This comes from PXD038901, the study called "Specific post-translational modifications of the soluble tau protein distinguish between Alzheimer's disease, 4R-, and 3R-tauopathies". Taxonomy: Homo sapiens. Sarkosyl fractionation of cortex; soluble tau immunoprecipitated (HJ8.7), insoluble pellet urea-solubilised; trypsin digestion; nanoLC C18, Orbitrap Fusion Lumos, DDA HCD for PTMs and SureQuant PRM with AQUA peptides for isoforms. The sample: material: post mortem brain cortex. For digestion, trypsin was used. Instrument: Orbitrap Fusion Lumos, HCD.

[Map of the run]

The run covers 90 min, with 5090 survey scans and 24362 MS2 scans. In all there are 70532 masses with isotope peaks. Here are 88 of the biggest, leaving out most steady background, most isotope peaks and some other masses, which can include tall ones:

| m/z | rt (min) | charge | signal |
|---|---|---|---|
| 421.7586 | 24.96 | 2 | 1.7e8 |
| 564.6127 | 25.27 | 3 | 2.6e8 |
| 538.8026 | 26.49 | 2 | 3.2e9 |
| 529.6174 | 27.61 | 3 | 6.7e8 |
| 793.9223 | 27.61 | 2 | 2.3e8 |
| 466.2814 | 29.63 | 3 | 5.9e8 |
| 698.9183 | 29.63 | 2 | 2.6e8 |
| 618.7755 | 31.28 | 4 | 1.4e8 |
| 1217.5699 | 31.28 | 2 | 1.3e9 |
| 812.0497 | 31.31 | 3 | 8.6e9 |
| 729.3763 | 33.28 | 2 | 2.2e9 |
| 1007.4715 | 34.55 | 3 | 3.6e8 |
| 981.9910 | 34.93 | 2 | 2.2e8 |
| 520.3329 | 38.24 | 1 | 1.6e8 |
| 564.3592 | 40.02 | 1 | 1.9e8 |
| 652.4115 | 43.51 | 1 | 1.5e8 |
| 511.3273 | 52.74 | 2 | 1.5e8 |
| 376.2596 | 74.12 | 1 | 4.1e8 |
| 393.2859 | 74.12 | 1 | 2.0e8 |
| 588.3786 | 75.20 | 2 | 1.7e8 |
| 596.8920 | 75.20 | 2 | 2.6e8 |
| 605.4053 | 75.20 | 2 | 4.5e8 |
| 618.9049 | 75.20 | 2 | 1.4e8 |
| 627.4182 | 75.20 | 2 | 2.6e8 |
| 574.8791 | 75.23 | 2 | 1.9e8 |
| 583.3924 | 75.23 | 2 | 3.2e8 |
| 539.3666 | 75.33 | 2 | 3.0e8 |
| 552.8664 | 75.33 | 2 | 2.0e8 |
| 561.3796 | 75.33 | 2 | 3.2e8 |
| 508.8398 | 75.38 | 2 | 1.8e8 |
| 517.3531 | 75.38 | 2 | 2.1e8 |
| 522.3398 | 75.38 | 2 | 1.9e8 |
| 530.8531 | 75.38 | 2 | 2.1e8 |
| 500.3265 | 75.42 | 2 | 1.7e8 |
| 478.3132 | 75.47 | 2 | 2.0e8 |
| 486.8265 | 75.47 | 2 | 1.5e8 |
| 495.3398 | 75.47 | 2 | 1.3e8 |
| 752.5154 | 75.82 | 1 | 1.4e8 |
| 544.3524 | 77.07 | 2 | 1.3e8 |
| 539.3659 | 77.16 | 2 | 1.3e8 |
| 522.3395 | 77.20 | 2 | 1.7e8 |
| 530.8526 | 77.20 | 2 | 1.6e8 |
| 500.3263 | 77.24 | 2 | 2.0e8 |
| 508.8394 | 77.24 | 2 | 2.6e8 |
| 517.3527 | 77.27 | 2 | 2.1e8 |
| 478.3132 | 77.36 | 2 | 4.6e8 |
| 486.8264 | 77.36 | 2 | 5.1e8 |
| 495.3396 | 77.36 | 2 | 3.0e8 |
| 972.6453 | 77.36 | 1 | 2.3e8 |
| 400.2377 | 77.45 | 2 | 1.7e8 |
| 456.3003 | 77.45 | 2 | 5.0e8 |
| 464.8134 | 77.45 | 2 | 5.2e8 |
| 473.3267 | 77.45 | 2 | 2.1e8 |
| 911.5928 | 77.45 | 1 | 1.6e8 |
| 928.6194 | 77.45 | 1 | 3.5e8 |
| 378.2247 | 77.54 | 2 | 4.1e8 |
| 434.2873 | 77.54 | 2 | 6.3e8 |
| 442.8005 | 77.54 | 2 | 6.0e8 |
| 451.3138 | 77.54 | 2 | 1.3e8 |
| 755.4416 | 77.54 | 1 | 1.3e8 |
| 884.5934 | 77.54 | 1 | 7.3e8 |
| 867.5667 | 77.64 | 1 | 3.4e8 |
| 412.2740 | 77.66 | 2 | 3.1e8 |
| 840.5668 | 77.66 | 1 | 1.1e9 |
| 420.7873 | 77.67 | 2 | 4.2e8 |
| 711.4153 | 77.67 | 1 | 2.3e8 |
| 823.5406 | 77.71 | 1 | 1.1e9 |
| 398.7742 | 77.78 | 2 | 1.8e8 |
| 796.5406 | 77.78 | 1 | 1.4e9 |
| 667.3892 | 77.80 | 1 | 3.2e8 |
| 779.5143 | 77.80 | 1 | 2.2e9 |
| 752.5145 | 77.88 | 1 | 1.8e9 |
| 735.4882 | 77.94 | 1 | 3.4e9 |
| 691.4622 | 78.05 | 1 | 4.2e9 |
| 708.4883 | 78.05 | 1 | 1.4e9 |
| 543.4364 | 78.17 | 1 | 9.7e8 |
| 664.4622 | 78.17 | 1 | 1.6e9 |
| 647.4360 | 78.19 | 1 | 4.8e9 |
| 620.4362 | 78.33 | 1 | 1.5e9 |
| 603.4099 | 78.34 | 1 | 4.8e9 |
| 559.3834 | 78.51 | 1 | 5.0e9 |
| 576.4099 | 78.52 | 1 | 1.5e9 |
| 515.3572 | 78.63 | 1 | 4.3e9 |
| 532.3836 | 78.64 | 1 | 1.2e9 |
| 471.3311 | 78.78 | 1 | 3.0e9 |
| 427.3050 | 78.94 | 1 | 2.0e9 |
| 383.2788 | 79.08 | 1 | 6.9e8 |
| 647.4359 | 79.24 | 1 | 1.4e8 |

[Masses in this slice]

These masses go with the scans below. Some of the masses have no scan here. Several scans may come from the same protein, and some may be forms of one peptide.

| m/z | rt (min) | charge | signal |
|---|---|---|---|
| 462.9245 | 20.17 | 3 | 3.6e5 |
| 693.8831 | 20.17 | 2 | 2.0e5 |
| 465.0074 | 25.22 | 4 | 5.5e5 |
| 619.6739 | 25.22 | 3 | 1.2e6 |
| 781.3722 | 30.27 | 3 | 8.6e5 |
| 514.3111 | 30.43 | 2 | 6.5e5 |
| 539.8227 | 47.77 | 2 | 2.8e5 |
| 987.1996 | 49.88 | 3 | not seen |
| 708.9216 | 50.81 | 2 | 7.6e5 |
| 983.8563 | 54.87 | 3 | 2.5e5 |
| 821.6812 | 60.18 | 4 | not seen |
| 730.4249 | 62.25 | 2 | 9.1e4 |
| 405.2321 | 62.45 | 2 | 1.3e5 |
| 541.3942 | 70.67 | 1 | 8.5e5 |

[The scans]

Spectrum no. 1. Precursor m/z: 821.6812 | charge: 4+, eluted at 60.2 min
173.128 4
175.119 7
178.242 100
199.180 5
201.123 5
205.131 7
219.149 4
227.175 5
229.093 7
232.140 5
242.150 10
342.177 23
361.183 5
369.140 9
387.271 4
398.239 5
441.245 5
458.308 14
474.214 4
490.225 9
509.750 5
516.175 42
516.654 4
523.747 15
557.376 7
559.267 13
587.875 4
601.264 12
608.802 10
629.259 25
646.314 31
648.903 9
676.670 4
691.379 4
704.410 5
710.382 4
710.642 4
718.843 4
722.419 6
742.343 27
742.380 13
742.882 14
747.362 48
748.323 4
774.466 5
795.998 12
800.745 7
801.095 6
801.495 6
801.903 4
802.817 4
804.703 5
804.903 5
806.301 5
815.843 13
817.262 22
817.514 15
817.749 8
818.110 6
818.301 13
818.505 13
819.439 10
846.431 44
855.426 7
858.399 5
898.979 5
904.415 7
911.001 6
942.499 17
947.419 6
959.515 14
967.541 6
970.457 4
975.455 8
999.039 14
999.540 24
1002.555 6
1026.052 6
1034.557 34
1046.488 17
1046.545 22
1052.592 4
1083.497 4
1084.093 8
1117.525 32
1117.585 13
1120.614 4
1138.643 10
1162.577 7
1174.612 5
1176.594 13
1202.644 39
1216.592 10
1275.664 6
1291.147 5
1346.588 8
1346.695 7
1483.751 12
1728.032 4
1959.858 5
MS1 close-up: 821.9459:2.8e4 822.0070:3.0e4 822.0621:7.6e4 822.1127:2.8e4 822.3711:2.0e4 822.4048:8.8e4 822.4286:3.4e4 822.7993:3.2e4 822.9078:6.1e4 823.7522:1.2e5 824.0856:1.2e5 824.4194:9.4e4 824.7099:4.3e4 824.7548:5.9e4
Sequence: VFAARDDEAAAVALSSLIHALDDLDM(ox)VAIVR 99%
Protein: X-ray repair cross-complementing protein 5 (XRCC5, P13010)
What each peak is:
175.12: y(1)
219.15: a(2)
242.15: AAV internal
387.27: y(3)
458.31: y(4)
523.75: b(10)^2
557.38: y(5)
559.27: b(11)^2
608.80: b(12)^2
704.41: y(6)
710.38: y(13)-CH4SO^2
742.38: y(13)^2
742.88: y(13)^2 M+1
819.44: y(7)
898.98: y(16)^2
904.42: b(8)
942.50: y(17)^2
975.46: b(9)
999.04: y(18)^2
999.54: y(18)^2 M+1
1002.56: y(19)-CH4SO^2
1026.05: y(19)-NH3^2
1034.56: y(19)^2
1046.49: b(10)
1084.09: y(20)^2
1117.53: b(11)
1162.58: y(10)
1176.59: b(23)^2
1216.59: b(12)
1275.66: y(11)
1346.70: y(12)
1483.75: y(13)

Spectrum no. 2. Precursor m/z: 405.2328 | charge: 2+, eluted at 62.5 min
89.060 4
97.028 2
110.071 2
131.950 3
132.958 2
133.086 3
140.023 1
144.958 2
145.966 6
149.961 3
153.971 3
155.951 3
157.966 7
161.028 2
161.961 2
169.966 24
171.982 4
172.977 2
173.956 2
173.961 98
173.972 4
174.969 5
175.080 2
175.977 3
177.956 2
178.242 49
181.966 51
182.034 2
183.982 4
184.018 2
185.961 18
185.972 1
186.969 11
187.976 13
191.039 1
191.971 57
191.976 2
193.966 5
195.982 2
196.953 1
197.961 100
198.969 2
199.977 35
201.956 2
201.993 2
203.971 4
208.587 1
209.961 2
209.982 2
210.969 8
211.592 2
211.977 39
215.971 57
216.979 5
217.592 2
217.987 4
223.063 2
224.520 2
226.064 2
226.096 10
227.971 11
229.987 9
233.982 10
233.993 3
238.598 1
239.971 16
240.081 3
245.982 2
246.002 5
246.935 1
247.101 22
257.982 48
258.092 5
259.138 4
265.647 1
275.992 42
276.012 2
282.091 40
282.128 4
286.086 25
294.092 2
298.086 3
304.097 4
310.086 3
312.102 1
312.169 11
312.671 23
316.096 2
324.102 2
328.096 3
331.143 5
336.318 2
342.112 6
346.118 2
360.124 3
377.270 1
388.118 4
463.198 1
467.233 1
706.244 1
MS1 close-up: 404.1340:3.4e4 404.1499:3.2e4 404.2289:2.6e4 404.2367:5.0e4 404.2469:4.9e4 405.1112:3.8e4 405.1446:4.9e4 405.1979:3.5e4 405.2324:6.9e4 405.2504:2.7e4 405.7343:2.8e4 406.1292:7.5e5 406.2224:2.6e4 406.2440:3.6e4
Sequence: unknown

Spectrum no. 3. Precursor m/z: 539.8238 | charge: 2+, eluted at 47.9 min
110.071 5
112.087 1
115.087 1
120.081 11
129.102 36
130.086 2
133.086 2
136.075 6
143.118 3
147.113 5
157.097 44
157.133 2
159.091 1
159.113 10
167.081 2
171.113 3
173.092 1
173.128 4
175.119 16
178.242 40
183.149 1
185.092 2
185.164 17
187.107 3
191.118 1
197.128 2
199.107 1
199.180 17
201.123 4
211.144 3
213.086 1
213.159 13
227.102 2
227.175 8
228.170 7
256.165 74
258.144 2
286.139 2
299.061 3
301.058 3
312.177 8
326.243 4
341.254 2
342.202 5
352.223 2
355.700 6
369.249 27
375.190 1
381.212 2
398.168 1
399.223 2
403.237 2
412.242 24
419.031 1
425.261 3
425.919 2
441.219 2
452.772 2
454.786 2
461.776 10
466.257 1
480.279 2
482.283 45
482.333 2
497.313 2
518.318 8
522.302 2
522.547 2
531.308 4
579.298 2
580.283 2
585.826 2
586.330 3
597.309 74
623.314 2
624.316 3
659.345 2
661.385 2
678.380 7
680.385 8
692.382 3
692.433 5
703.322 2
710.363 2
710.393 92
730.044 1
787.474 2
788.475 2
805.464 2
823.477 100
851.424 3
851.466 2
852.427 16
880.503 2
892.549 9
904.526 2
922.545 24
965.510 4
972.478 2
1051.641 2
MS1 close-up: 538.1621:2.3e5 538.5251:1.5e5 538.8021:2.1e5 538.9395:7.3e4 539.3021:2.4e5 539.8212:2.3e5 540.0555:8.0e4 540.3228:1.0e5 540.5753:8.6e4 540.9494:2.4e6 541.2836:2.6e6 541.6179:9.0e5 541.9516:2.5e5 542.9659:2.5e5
Sequence: (carb)-LVLLDGIHR 85%
Protein: von Willebrand factor A domain-containing protein 8 (VWA8, A3KMH1)
What each peak is:
110.07: immonium H
112.09: immonium R-NH3
129.10: a(1)
143.12: GI-CO internal
157.10: b(1)
171.11: GI internal
175.12: y(1)
185.16: VL-CO internal
199.18: LL-CO internal
213.16: VL internal
227.18: LL internal
228.17: a(2)
256.17: b(2)
286.14: LDG internal
312.18: y(2)
326.24: VLL internal
341.25: a(3)
342.20: LLD internal
355.70: y(6)^2
369.25: b(3)
399.22: LLDG internal
403.24: y(7)-H2O^2
412.24: y(7)^2
425.26: y(3)
461.78: y(8)^2
482.28: y(4)
482.33: b(4)
531.31: precursor-NH3^2
579.30: y(5)-H2O
580.28: y(5)-NH3
597.31: y(5)
692.38: y(6)-H2O
710.39: y(6)
805.46: y(7)-H2O
823.48: y(7)
904.53: b(8)
922.55: y(8)

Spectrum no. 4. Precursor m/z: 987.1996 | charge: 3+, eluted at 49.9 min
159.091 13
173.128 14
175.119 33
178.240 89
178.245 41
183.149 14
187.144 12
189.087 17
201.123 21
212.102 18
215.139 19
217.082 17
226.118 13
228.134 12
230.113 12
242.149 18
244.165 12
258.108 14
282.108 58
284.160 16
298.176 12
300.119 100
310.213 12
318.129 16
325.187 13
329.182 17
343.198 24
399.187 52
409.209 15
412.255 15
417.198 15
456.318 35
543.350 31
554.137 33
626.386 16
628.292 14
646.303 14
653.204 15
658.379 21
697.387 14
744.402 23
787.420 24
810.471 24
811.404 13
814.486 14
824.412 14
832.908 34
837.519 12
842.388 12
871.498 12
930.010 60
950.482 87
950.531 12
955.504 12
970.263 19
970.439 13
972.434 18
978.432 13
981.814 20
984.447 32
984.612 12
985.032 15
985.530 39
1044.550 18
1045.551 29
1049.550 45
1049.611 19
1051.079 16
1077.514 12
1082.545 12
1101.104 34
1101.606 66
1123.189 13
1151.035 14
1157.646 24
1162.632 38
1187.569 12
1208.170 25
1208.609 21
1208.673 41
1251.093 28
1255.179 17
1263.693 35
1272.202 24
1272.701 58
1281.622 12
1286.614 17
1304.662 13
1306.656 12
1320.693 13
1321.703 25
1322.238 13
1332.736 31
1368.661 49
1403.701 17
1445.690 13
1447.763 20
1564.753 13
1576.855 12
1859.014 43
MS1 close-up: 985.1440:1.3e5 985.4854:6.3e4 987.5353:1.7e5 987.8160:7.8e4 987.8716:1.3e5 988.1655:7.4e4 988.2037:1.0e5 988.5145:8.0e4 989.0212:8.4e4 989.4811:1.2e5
Sequence: DTTVQTLTLQPSVKDGLIVYEDSPLVK 99%
Protein: von Willebrand factor A domain-containing protein 8 (VWA8, A3KMH1)
What each peak is:
189.09: a(2)
217.08: b(2)
284.16: PSV internal
298.18: SPL internal
300.12: b(3)-H2O
310.21: PLV internal
318.13: b(3)
325.19: QTL-H2O internal
329.18: TVQ internal
343.20: QTL internal
399.19: b(4)-H2O
412.26: PSVK internal
417.20: b(4)
456.32: y(4)
543.35: y(5)
628.29: b(6)-H2O
646.30: b(6)
658.38: y(6)
787.42: y(7)
930.01: y(17)^2
950.48: y(8)
955.50: b(9)-H2O
985.03: y(18)-H2O^2
985.53: y(18)-NH3^2
1049.55: y(9)
1101.10: y(20)^2
1101.61: y(20)^2 M+1
1157.65: y(21)^2
1162.63: y(10)
1208.17: y(22)^2
1208.67: y(22)^2 M+1
1263.69: y(23)-NH3^2
1272.20: y(23)^2
1272.70: y(23)^2 M+1
1332.74: y(12)
1447.76: y(13)
1859.01: y(17)

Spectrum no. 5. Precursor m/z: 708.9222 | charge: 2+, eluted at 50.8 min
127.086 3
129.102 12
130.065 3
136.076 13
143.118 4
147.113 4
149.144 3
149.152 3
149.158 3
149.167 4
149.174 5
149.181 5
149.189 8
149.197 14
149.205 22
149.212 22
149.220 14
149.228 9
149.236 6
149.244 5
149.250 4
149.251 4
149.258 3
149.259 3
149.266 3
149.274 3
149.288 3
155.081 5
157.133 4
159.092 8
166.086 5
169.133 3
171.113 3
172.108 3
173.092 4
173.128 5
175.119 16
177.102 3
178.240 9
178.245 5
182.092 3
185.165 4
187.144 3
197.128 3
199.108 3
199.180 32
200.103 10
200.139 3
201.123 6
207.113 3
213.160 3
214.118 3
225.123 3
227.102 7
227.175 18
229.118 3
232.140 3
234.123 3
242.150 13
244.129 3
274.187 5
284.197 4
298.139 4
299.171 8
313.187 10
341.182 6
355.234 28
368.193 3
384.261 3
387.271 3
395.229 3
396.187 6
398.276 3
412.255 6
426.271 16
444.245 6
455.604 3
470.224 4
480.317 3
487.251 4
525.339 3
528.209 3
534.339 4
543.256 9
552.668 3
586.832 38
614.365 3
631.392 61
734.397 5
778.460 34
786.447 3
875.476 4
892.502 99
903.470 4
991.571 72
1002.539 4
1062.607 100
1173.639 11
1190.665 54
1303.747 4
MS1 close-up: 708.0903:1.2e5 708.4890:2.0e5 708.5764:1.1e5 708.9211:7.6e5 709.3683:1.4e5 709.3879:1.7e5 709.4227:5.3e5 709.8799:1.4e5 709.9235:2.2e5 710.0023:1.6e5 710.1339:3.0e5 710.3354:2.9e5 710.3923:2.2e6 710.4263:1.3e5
Sequence: ILQAVNFPFLVR 99%
Protein: cAMP-dependent protein kinase catalytic subunit beta (PRKACB, P22694)
What each peak is:
143.12: AV-CO internal
171.11: AV internal
172.11: QA-CO internal
175.12: y(1)
185.17: LV-CO internal
199.18: a(2)
200.10: QA internal
213.16: LV internal
214.12: VN internal
227.18: b(2)
242.15: LQ internal
274.19: y(2)
299.17: QAV internal
313.19: LQA internal
355.23: b(3)
387.27: y(3)
398.28: a(4)
412.26: LQAV internal
426.27: b(4)
525.34: b(5)
534.34: y(4)
614.37: y(5)-NH3
631.39: y(5)
778.46: y(6)
786.45: b(7)
875.48: y(7)-NH3
892.50: y(7)
991.57: y(8)
1062.61: y(9)
1173.64: y(10)-NH3
1190.67: y(10)
1303.75: y(11)

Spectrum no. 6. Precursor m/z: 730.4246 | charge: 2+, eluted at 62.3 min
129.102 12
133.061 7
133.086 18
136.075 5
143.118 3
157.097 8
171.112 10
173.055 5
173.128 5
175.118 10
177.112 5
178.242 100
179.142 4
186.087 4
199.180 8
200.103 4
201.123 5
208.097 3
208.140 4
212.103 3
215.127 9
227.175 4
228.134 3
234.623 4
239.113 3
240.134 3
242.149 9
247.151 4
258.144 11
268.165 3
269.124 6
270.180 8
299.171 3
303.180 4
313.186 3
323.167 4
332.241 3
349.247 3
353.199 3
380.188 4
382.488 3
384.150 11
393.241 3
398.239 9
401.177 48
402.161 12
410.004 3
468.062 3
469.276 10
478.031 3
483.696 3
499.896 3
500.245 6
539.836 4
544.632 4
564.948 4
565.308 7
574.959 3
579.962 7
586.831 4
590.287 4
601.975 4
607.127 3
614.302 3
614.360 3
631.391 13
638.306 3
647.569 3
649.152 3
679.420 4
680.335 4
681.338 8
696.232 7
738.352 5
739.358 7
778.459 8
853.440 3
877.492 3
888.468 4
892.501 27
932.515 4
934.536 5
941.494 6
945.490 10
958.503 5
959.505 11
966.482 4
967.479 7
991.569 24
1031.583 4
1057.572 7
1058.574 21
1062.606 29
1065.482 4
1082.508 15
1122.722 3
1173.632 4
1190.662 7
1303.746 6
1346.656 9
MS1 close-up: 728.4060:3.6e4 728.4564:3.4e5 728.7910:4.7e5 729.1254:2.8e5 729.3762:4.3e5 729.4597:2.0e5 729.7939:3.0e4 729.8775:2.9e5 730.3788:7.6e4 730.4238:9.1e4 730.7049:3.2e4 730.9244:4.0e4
Compared with scan 5, the neutral mass is about 43.00 Da heavier. Shared peaks include scan 5's y(1), y(5), y(6), y(7), y(8), y(9), y(10) and y(11). Moved by the same mass: scan 5's b(2) to 270.18, b(3) to 398.24, b(4) to 469.28.
Sequence: (carb)-ILQAVNFPFLVR 90%
Protein: cAMP-dependent protein kinase catalytic subunit beta (PRKACB, P22694)
What each peak is:
129.10: a(1)
157.10: b(1)
175.12: y(1)
270.18: b(2)
299.17: QAV internal
313.19: LQA internal
398.24: b(3)
469.28: b(4)
614.36: y(5)-NH3
631.39: y(5)
778.46: y(6)
892.50: y(7)
991.57: y(8)
1062.61: y(9)
1173.63: y(10)-NH3
1190.66: y(10)
1303.75: y(11)

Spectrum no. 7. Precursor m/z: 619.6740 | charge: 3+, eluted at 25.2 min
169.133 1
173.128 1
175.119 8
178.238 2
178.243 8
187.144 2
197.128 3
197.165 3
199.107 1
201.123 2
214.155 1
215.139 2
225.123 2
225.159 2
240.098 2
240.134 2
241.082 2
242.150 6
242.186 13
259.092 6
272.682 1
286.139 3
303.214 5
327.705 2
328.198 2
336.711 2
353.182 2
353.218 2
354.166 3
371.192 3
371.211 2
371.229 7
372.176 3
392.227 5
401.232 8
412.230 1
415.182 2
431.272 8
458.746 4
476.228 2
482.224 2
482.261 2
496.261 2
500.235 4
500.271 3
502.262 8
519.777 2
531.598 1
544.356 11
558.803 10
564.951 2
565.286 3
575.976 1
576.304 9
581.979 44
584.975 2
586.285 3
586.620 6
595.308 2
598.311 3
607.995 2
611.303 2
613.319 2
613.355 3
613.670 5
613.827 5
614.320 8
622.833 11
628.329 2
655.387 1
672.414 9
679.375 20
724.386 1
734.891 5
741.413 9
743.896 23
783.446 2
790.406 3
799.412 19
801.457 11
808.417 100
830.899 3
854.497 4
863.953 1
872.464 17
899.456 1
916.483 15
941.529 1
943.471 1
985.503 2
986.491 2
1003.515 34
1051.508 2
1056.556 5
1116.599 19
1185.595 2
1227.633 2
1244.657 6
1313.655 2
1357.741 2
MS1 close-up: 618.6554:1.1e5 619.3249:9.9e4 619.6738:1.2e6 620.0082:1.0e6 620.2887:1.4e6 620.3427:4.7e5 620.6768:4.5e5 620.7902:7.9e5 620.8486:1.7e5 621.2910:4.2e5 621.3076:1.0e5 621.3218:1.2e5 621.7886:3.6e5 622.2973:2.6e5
Sequence: LKEELQLSDEQLQKR 99%
Protein: von Willebrand factor A domain-containing protein 8 (VWA8, A3KMH1)
What each peak is:
173.13: LS-CO internal
175.12: y(1)
201.12: LS internal
214.16: LQ-CO internal
225.16: b(2)-NH3
241.08: EE-H2O internal
242.15: LQ internal
242.19: b(2)
259.09: EE internal
272.68: y(4)^2
303.21: y(2)
328.20: y(5)-NH3^2
336.71: y(5)^2
353.18: ELQ-H2O internal
353.22: b(3)-H2O
354.17: EEL-H2O internal
371.19: ELQ internal
371.21: b(6)^2
371.23: b(3)
372.18: EEL internal
392.23: y(6)-H2O^2
401.23: y(6)^2
431.27: y(3)
458.75: y(7)^2
482.26: b(4)-H2O
500.24: EELQ internal
500.27: b(4)
502.26: y(8)^2
519.78: b(9)-H2O^2
544.36: y(4)
558.80: y(9)^2
581.98: y(14)^3
613.36: b(5)
613.67: precursor-H2O^3
613.83: y(10)-H2O^2
614.32: y(10)-NH3^2
622.83: y(10)^2
655.39: y(5)-NH3
672.41: y(5)
679.38: y(11)^2
724.39: b(6)-NH3
734.89: y(12)-H2O^2
741.41: b(6)
743.90: y(12)^2
783.45: y(6)-H2O
799.41: y(13)-H2O^2
801.46: y(6)
808.42: y(13)^2
854.50: b(7)
863.95: y(14)-NH3^2
872.46: y(14)^2
899.46: y(7)-NH3
916.48: y(7)
941.53: b(8)
985.50: y(8)-H2O
986.49: y(8)-NH3
1003.52: y(8)
1056.56: b(9)
1116.60: y(9)
1185.60: b(10)
1227.63: y(10)-NH3
1244.66: y(10)
1313.66: b(11)
1357.74: y(11)

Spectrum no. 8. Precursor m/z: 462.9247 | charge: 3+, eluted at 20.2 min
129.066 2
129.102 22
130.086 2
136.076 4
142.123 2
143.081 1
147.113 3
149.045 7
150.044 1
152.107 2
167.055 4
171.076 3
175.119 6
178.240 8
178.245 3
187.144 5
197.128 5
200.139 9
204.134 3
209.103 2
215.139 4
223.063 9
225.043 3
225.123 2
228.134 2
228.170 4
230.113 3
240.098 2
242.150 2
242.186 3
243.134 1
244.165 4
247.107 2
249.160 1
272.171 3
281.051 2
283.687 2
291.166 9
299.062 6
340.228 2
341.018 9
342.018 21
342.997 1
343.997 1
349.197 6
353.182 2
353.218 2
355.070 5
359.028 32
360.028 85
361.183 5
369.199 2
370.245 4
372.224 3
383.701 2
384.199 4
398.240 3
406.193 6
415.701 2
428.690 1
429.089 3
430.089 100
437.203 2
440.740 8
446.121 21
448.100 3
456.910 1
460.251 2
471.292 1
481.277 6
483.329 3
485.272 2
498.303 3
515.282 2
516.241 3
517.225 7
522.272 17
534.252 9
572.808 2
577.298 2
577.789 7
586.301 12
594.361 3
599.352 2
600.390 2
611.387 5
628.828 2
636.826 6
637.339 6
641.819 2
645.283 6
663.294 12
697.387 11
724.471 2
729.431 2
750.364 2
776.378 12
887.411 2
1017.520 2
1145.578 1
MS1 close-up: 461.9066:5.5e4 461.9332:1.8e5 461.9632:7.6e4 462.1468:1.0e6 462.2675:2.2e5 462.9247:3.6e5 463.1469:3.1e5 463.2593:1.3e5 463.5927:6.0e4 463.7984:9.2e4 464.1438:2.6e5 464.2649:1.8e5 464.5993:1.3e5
Sequence: IKQIQLEQDSGK 99%
Protein: Glutamyl-tRNA(Gln) amidotransferase subunit B, mitochondrial (GATB, O75879)
What each peak is:
129.10: y(1)-H2O
130.09: y(1)-NH3
147.11: y(1)
204.13: y(2)
242.19: b(2)
291.17: y(3)
353.22: b(3)-NH3
370.25: b(3)
406.19: y(4)
483.33: b(4)
516.24: y(5)-H2O
517.23: y(5)-NH3
534.25: y(5)
594.36: b(5)-NH3
611.39: b(5)
628.83: y(11)-NH3^2
637.34: y(11)^2
645.28: y(6)-H2O
663.29: y(6)
724.47: b(6)
776.38: y(7)
887.41: y(8)-NH3
1017.52: y(9)
1145.58: y(10)

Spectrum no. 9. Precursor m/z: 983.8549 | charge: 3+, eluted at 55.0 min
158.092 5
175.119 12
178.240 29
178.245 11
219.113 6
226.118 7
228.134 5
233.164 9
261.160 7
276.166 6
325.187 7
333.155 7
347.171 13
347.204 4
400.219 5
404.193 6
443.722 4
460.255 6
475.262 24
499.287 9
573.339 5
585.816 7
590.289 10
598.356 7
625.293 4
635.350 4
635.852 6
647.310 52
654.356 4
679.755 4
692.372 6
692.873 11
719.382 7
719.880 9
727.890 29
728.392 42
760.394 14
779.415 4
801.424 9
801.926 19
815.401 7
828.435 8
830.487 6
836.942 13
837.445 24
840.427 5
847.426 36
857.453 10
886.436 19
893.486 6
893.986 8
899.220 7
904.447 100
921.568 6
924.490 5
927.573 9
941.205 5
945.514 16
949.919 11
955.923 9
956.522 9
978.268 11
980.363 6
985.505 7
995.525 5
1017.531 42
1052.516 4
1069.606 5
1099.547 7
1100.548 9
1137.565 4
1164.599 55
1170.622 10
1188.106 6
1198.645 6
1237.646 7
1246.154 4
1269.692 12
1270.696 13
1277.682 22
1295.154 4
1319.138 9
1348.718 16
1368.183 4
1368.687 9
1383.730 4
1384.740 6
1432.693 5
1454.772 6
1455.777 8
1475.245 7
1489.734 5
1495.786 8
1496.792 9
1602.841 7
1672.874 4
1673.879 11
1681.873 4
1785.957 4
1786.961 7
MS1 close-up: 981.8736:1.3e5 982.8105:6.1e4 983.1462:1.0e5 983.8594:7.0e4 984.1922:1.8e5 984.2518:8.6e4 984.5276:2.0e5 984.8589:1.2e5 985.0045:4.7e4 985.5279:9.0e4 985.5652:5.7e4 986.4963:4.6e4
Sequence: FAQILTRDPQVNAFAIFIGSLGDQATR 99%
Protein: von Willebrand factor A domain-containing protein 8 (VWA8, A3KMH1)
What each peak is:
158.09: y(1)-NH3
175.12: y(1)
219.11: b(2)
226.12: PQ internal
228.13: QV internal
233.16: IF-CO internal
261.16: IF internal
276.17: y(2)
325.19: PQV internal
333.16: NAF internal
347.17: b(3)
347.20: y(3)
404.19: NAFA internal
443.72: y(9)-H2O^2
460.26: b(4)
475.26: y(4)
573.34: b(5)
585.82: b(10)^2
590.29: y(5)
635.35: b(11)^2
635.85: b(11)^2 M+1
647.31: y(6)
692.37: b(12)^2
692.87: b(12)^2 M+1
719.38: b(13)-NH3^2
719.88: b(13)-NH3^2 M+1
727.89: b(13)^2
728.39: b(13)^2 M+1
760.39: y(7)
801.42: b(14)^2
828.44: b(15)-NH3^2
830.49: b(7)
836.94: b(15)^2
837.45: b(15)^2 M+1
847.43: y(8)
886.44: y(9)-H2O
893.49: b(16)^2
893.99: b(16)^2 M+1
904.45: y(9)
945.51: b(8)
1017.53: y(10)
1164.60: y(11)
1170.62: b(10)
1269.69: b(11)
1270.70: b(11) M+1
1277.68: y(12)
1348.72: y(13)
1383.73: b(12)
1384.74: b(12) M+1
1454.77: b(13)
1455.78: b(13) M+1
1495.79: y(14)
1496.79: y(14) M+1
1672.87: b(15)
1785.96: b(16)
1786.96: b(16) M+1

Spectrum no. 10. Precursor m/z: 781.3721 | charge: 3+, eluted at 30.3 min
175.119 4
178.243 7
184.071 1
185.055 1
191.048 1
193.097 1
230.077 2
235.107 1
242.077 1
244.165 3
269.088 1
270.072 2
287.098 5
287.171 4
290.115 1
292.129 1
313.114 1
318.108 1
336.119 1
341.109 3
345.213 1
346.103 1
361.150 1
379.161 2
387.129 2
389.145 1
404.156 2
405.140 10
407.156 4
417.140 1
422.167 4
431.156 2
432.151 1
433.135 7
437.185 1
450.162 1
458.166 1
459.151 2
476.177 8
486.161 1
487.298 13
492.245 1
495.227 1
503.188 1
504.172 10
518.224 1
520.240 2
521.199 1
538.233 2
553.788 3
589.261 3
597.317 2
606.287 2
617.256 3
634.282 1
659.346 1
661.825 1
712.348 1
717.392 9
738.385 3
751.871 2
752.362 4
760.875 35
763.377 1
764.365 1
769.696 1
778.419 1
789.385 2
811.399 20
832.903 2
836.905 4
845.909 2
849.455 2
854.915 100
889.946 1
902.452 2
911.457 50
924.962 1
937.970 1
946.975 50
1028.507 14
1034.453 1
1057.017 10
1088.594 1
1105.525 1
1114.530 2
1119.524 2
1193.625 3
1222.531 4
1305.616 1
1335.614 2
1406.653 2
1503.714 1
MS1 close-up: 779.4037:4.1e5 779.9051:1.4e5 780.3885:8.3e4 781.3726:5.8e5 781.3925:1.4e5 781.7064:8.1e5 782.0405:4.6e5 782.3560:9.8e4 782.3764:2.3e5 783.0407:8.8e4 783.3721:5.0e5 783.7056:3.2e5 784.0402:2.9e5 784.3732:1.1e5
Sequence: NN(deam)GYAISTPTSEQYRGDGIAAR 98%
Protein: 2-oxoisovalerate dehydrogenase subunit alpha, mitochondrial (BCKDHA, P12694)
What each peak is:
175.12: y(1)
230.08: b(2)
235.11: YA internal
269.09: b(3)-H2O
270.07: b(3)-NH3
287.10: b(3)
292.13: QY internal
336.12: N(deam)GY internal
407.16: N(deam)GYA internal
422.17: a(4)
432.15: b(4)-H2O
433.14: b(4)-NH3
450.16: b(4)
487.30: y(5)
503.19: b(5)-H2O
504.17: b(5)-NH3
521.20: b(5)
553.79: y(10)^2
606.29: a(6)
617.26: b(6)-NH3
634.28: b(6)
659.35: y(7)
661.83: y(12)^2
712.35: y(13)^2
751.87: y(14)-H2O^2
752.36: y(14)-NH3^2
760.88: y(14)^2
811.40: y(15)^2
845.91: y(16)-H2O^2
854.92: y(16)^2
902.45: y(17)-H2O^2
911.46: y(17)^2
937.97: y(18)-H2O^2
946.98: y(18)^2
1028.51: y(19)^2
1057.02: y(20)^2
1105.53: y(21)-H2O^2
1114.53: y(21)^2
1305.62: y(12)-NH3
1406.65: y(13)-NH3
1503.71: y(14)-NH3

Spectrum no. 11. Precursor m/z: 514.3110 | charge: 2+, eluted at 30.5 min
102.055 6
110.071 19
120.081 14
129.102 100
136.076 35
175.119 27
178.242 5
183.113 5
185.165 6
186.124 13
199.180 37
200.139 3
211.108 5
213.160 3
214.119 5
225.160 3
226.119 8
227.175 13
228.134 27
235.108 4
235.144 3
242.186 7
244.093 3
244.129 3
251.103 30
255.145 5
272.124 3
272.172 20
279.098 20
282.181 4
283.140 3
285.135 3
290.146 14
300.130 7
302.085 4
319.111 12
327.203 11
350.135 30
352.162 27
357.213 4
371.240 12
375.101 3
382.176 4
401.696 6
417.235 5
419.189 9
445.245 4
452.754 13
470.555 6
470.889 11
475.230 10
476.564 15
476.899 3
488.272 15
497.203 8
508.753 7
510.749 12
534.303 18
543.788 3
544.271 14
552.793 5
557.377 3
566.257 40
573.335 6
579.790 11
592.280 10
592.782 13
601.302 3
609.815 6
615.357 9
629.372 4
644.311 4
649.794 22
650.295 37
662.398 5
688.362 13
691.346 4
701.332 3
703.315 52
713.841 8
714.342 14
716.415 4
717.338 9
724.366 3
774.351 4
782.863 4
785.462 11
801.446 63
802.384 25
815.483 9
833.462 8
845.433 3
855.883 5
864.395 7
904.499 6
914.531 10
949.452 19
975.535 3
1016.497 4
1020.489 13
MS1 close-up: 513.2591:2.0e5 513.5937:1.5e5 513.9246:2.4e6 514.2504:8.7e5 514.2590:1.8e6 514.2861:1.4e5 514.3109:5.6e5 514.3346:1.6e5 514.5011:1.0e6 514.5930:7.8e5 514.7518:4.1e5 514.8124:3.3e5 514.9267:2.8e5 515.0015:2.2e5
Sequence: IILDNLQAK 70%
Protein: von Willebrand factor A domain-containing protein 8 (VWA8, A3KMH1), if the peptide is right
What each peak is:
129.10: y(1)-H2O
199.18: a(2)
200.14: y(2)-H2O
227.18: b(2)
573.34: y(5)
688.36: y(6)
801.45: y(7)
914.53: y(8)
Likely also present: LKDYAFVHFEDR [z=3] - y(1) 175.12, b(2) 242.19, y(2) 290.15, b(3) 357.21, y(3) 419.19, y(4) 566.26, y(5) 703.32, y(6) 802.38, y(7) 949.45, y(8) 1020.49

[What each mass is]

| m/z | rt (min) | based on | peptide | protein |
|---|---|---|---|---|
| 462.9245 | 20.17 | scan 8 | IKQIQLEQDSGK | GATB |
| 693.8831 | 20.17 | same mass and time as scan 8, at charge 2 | IKQIQLEQDSGK | GATB |
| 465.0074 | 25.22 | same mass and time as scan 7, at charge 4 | LKEELQLSDEQLQKR | VWA8 |
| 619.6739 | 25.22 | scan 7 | LKEELQLSDEQLQKR | VWA8 |
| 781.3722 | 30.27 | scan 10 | NN(deam)GYAISTPTSEQYRGDGIAAR | BCKDHA |
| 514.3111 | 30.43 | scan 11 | IILDNLQAK (uncertain) | VWA8, if the peptide is right |
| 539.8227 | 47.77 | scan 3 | (carb)-LVLLDGIHR | VWA8 |
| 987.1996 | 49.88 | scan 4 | DTTVQTLTLQPSVKDGLIVYEDSPLVK | VWA8 |
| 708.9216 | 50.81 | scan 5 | ILQAVNFPFLVR | PRKACB |
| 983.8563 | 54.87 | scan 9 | FAQILTRDPQVNAFAIFIGSLGDQATR | VWA8 |
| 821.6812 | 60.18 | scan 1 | VFAARDDEAAAVALSSLIHALDDLDM(ox)VAIVR | XRCC5 |
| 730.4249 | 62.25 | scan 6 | (carb)-ILQAVNFPFLVR | PRKACB |
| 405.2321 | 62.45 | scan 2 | unknown | - |
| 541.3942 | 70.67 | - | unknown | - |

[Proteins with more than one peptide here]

- Scans 3, 4, 7 and 9: 4 peptides of von Willebrand factor A domain-containing protein 8 (VWA8, A3KMH1). These scans cover residues 510-518, 553-567, 810-836 and 1844-1870 of its 1905 residues. Scan 11 may belong here too.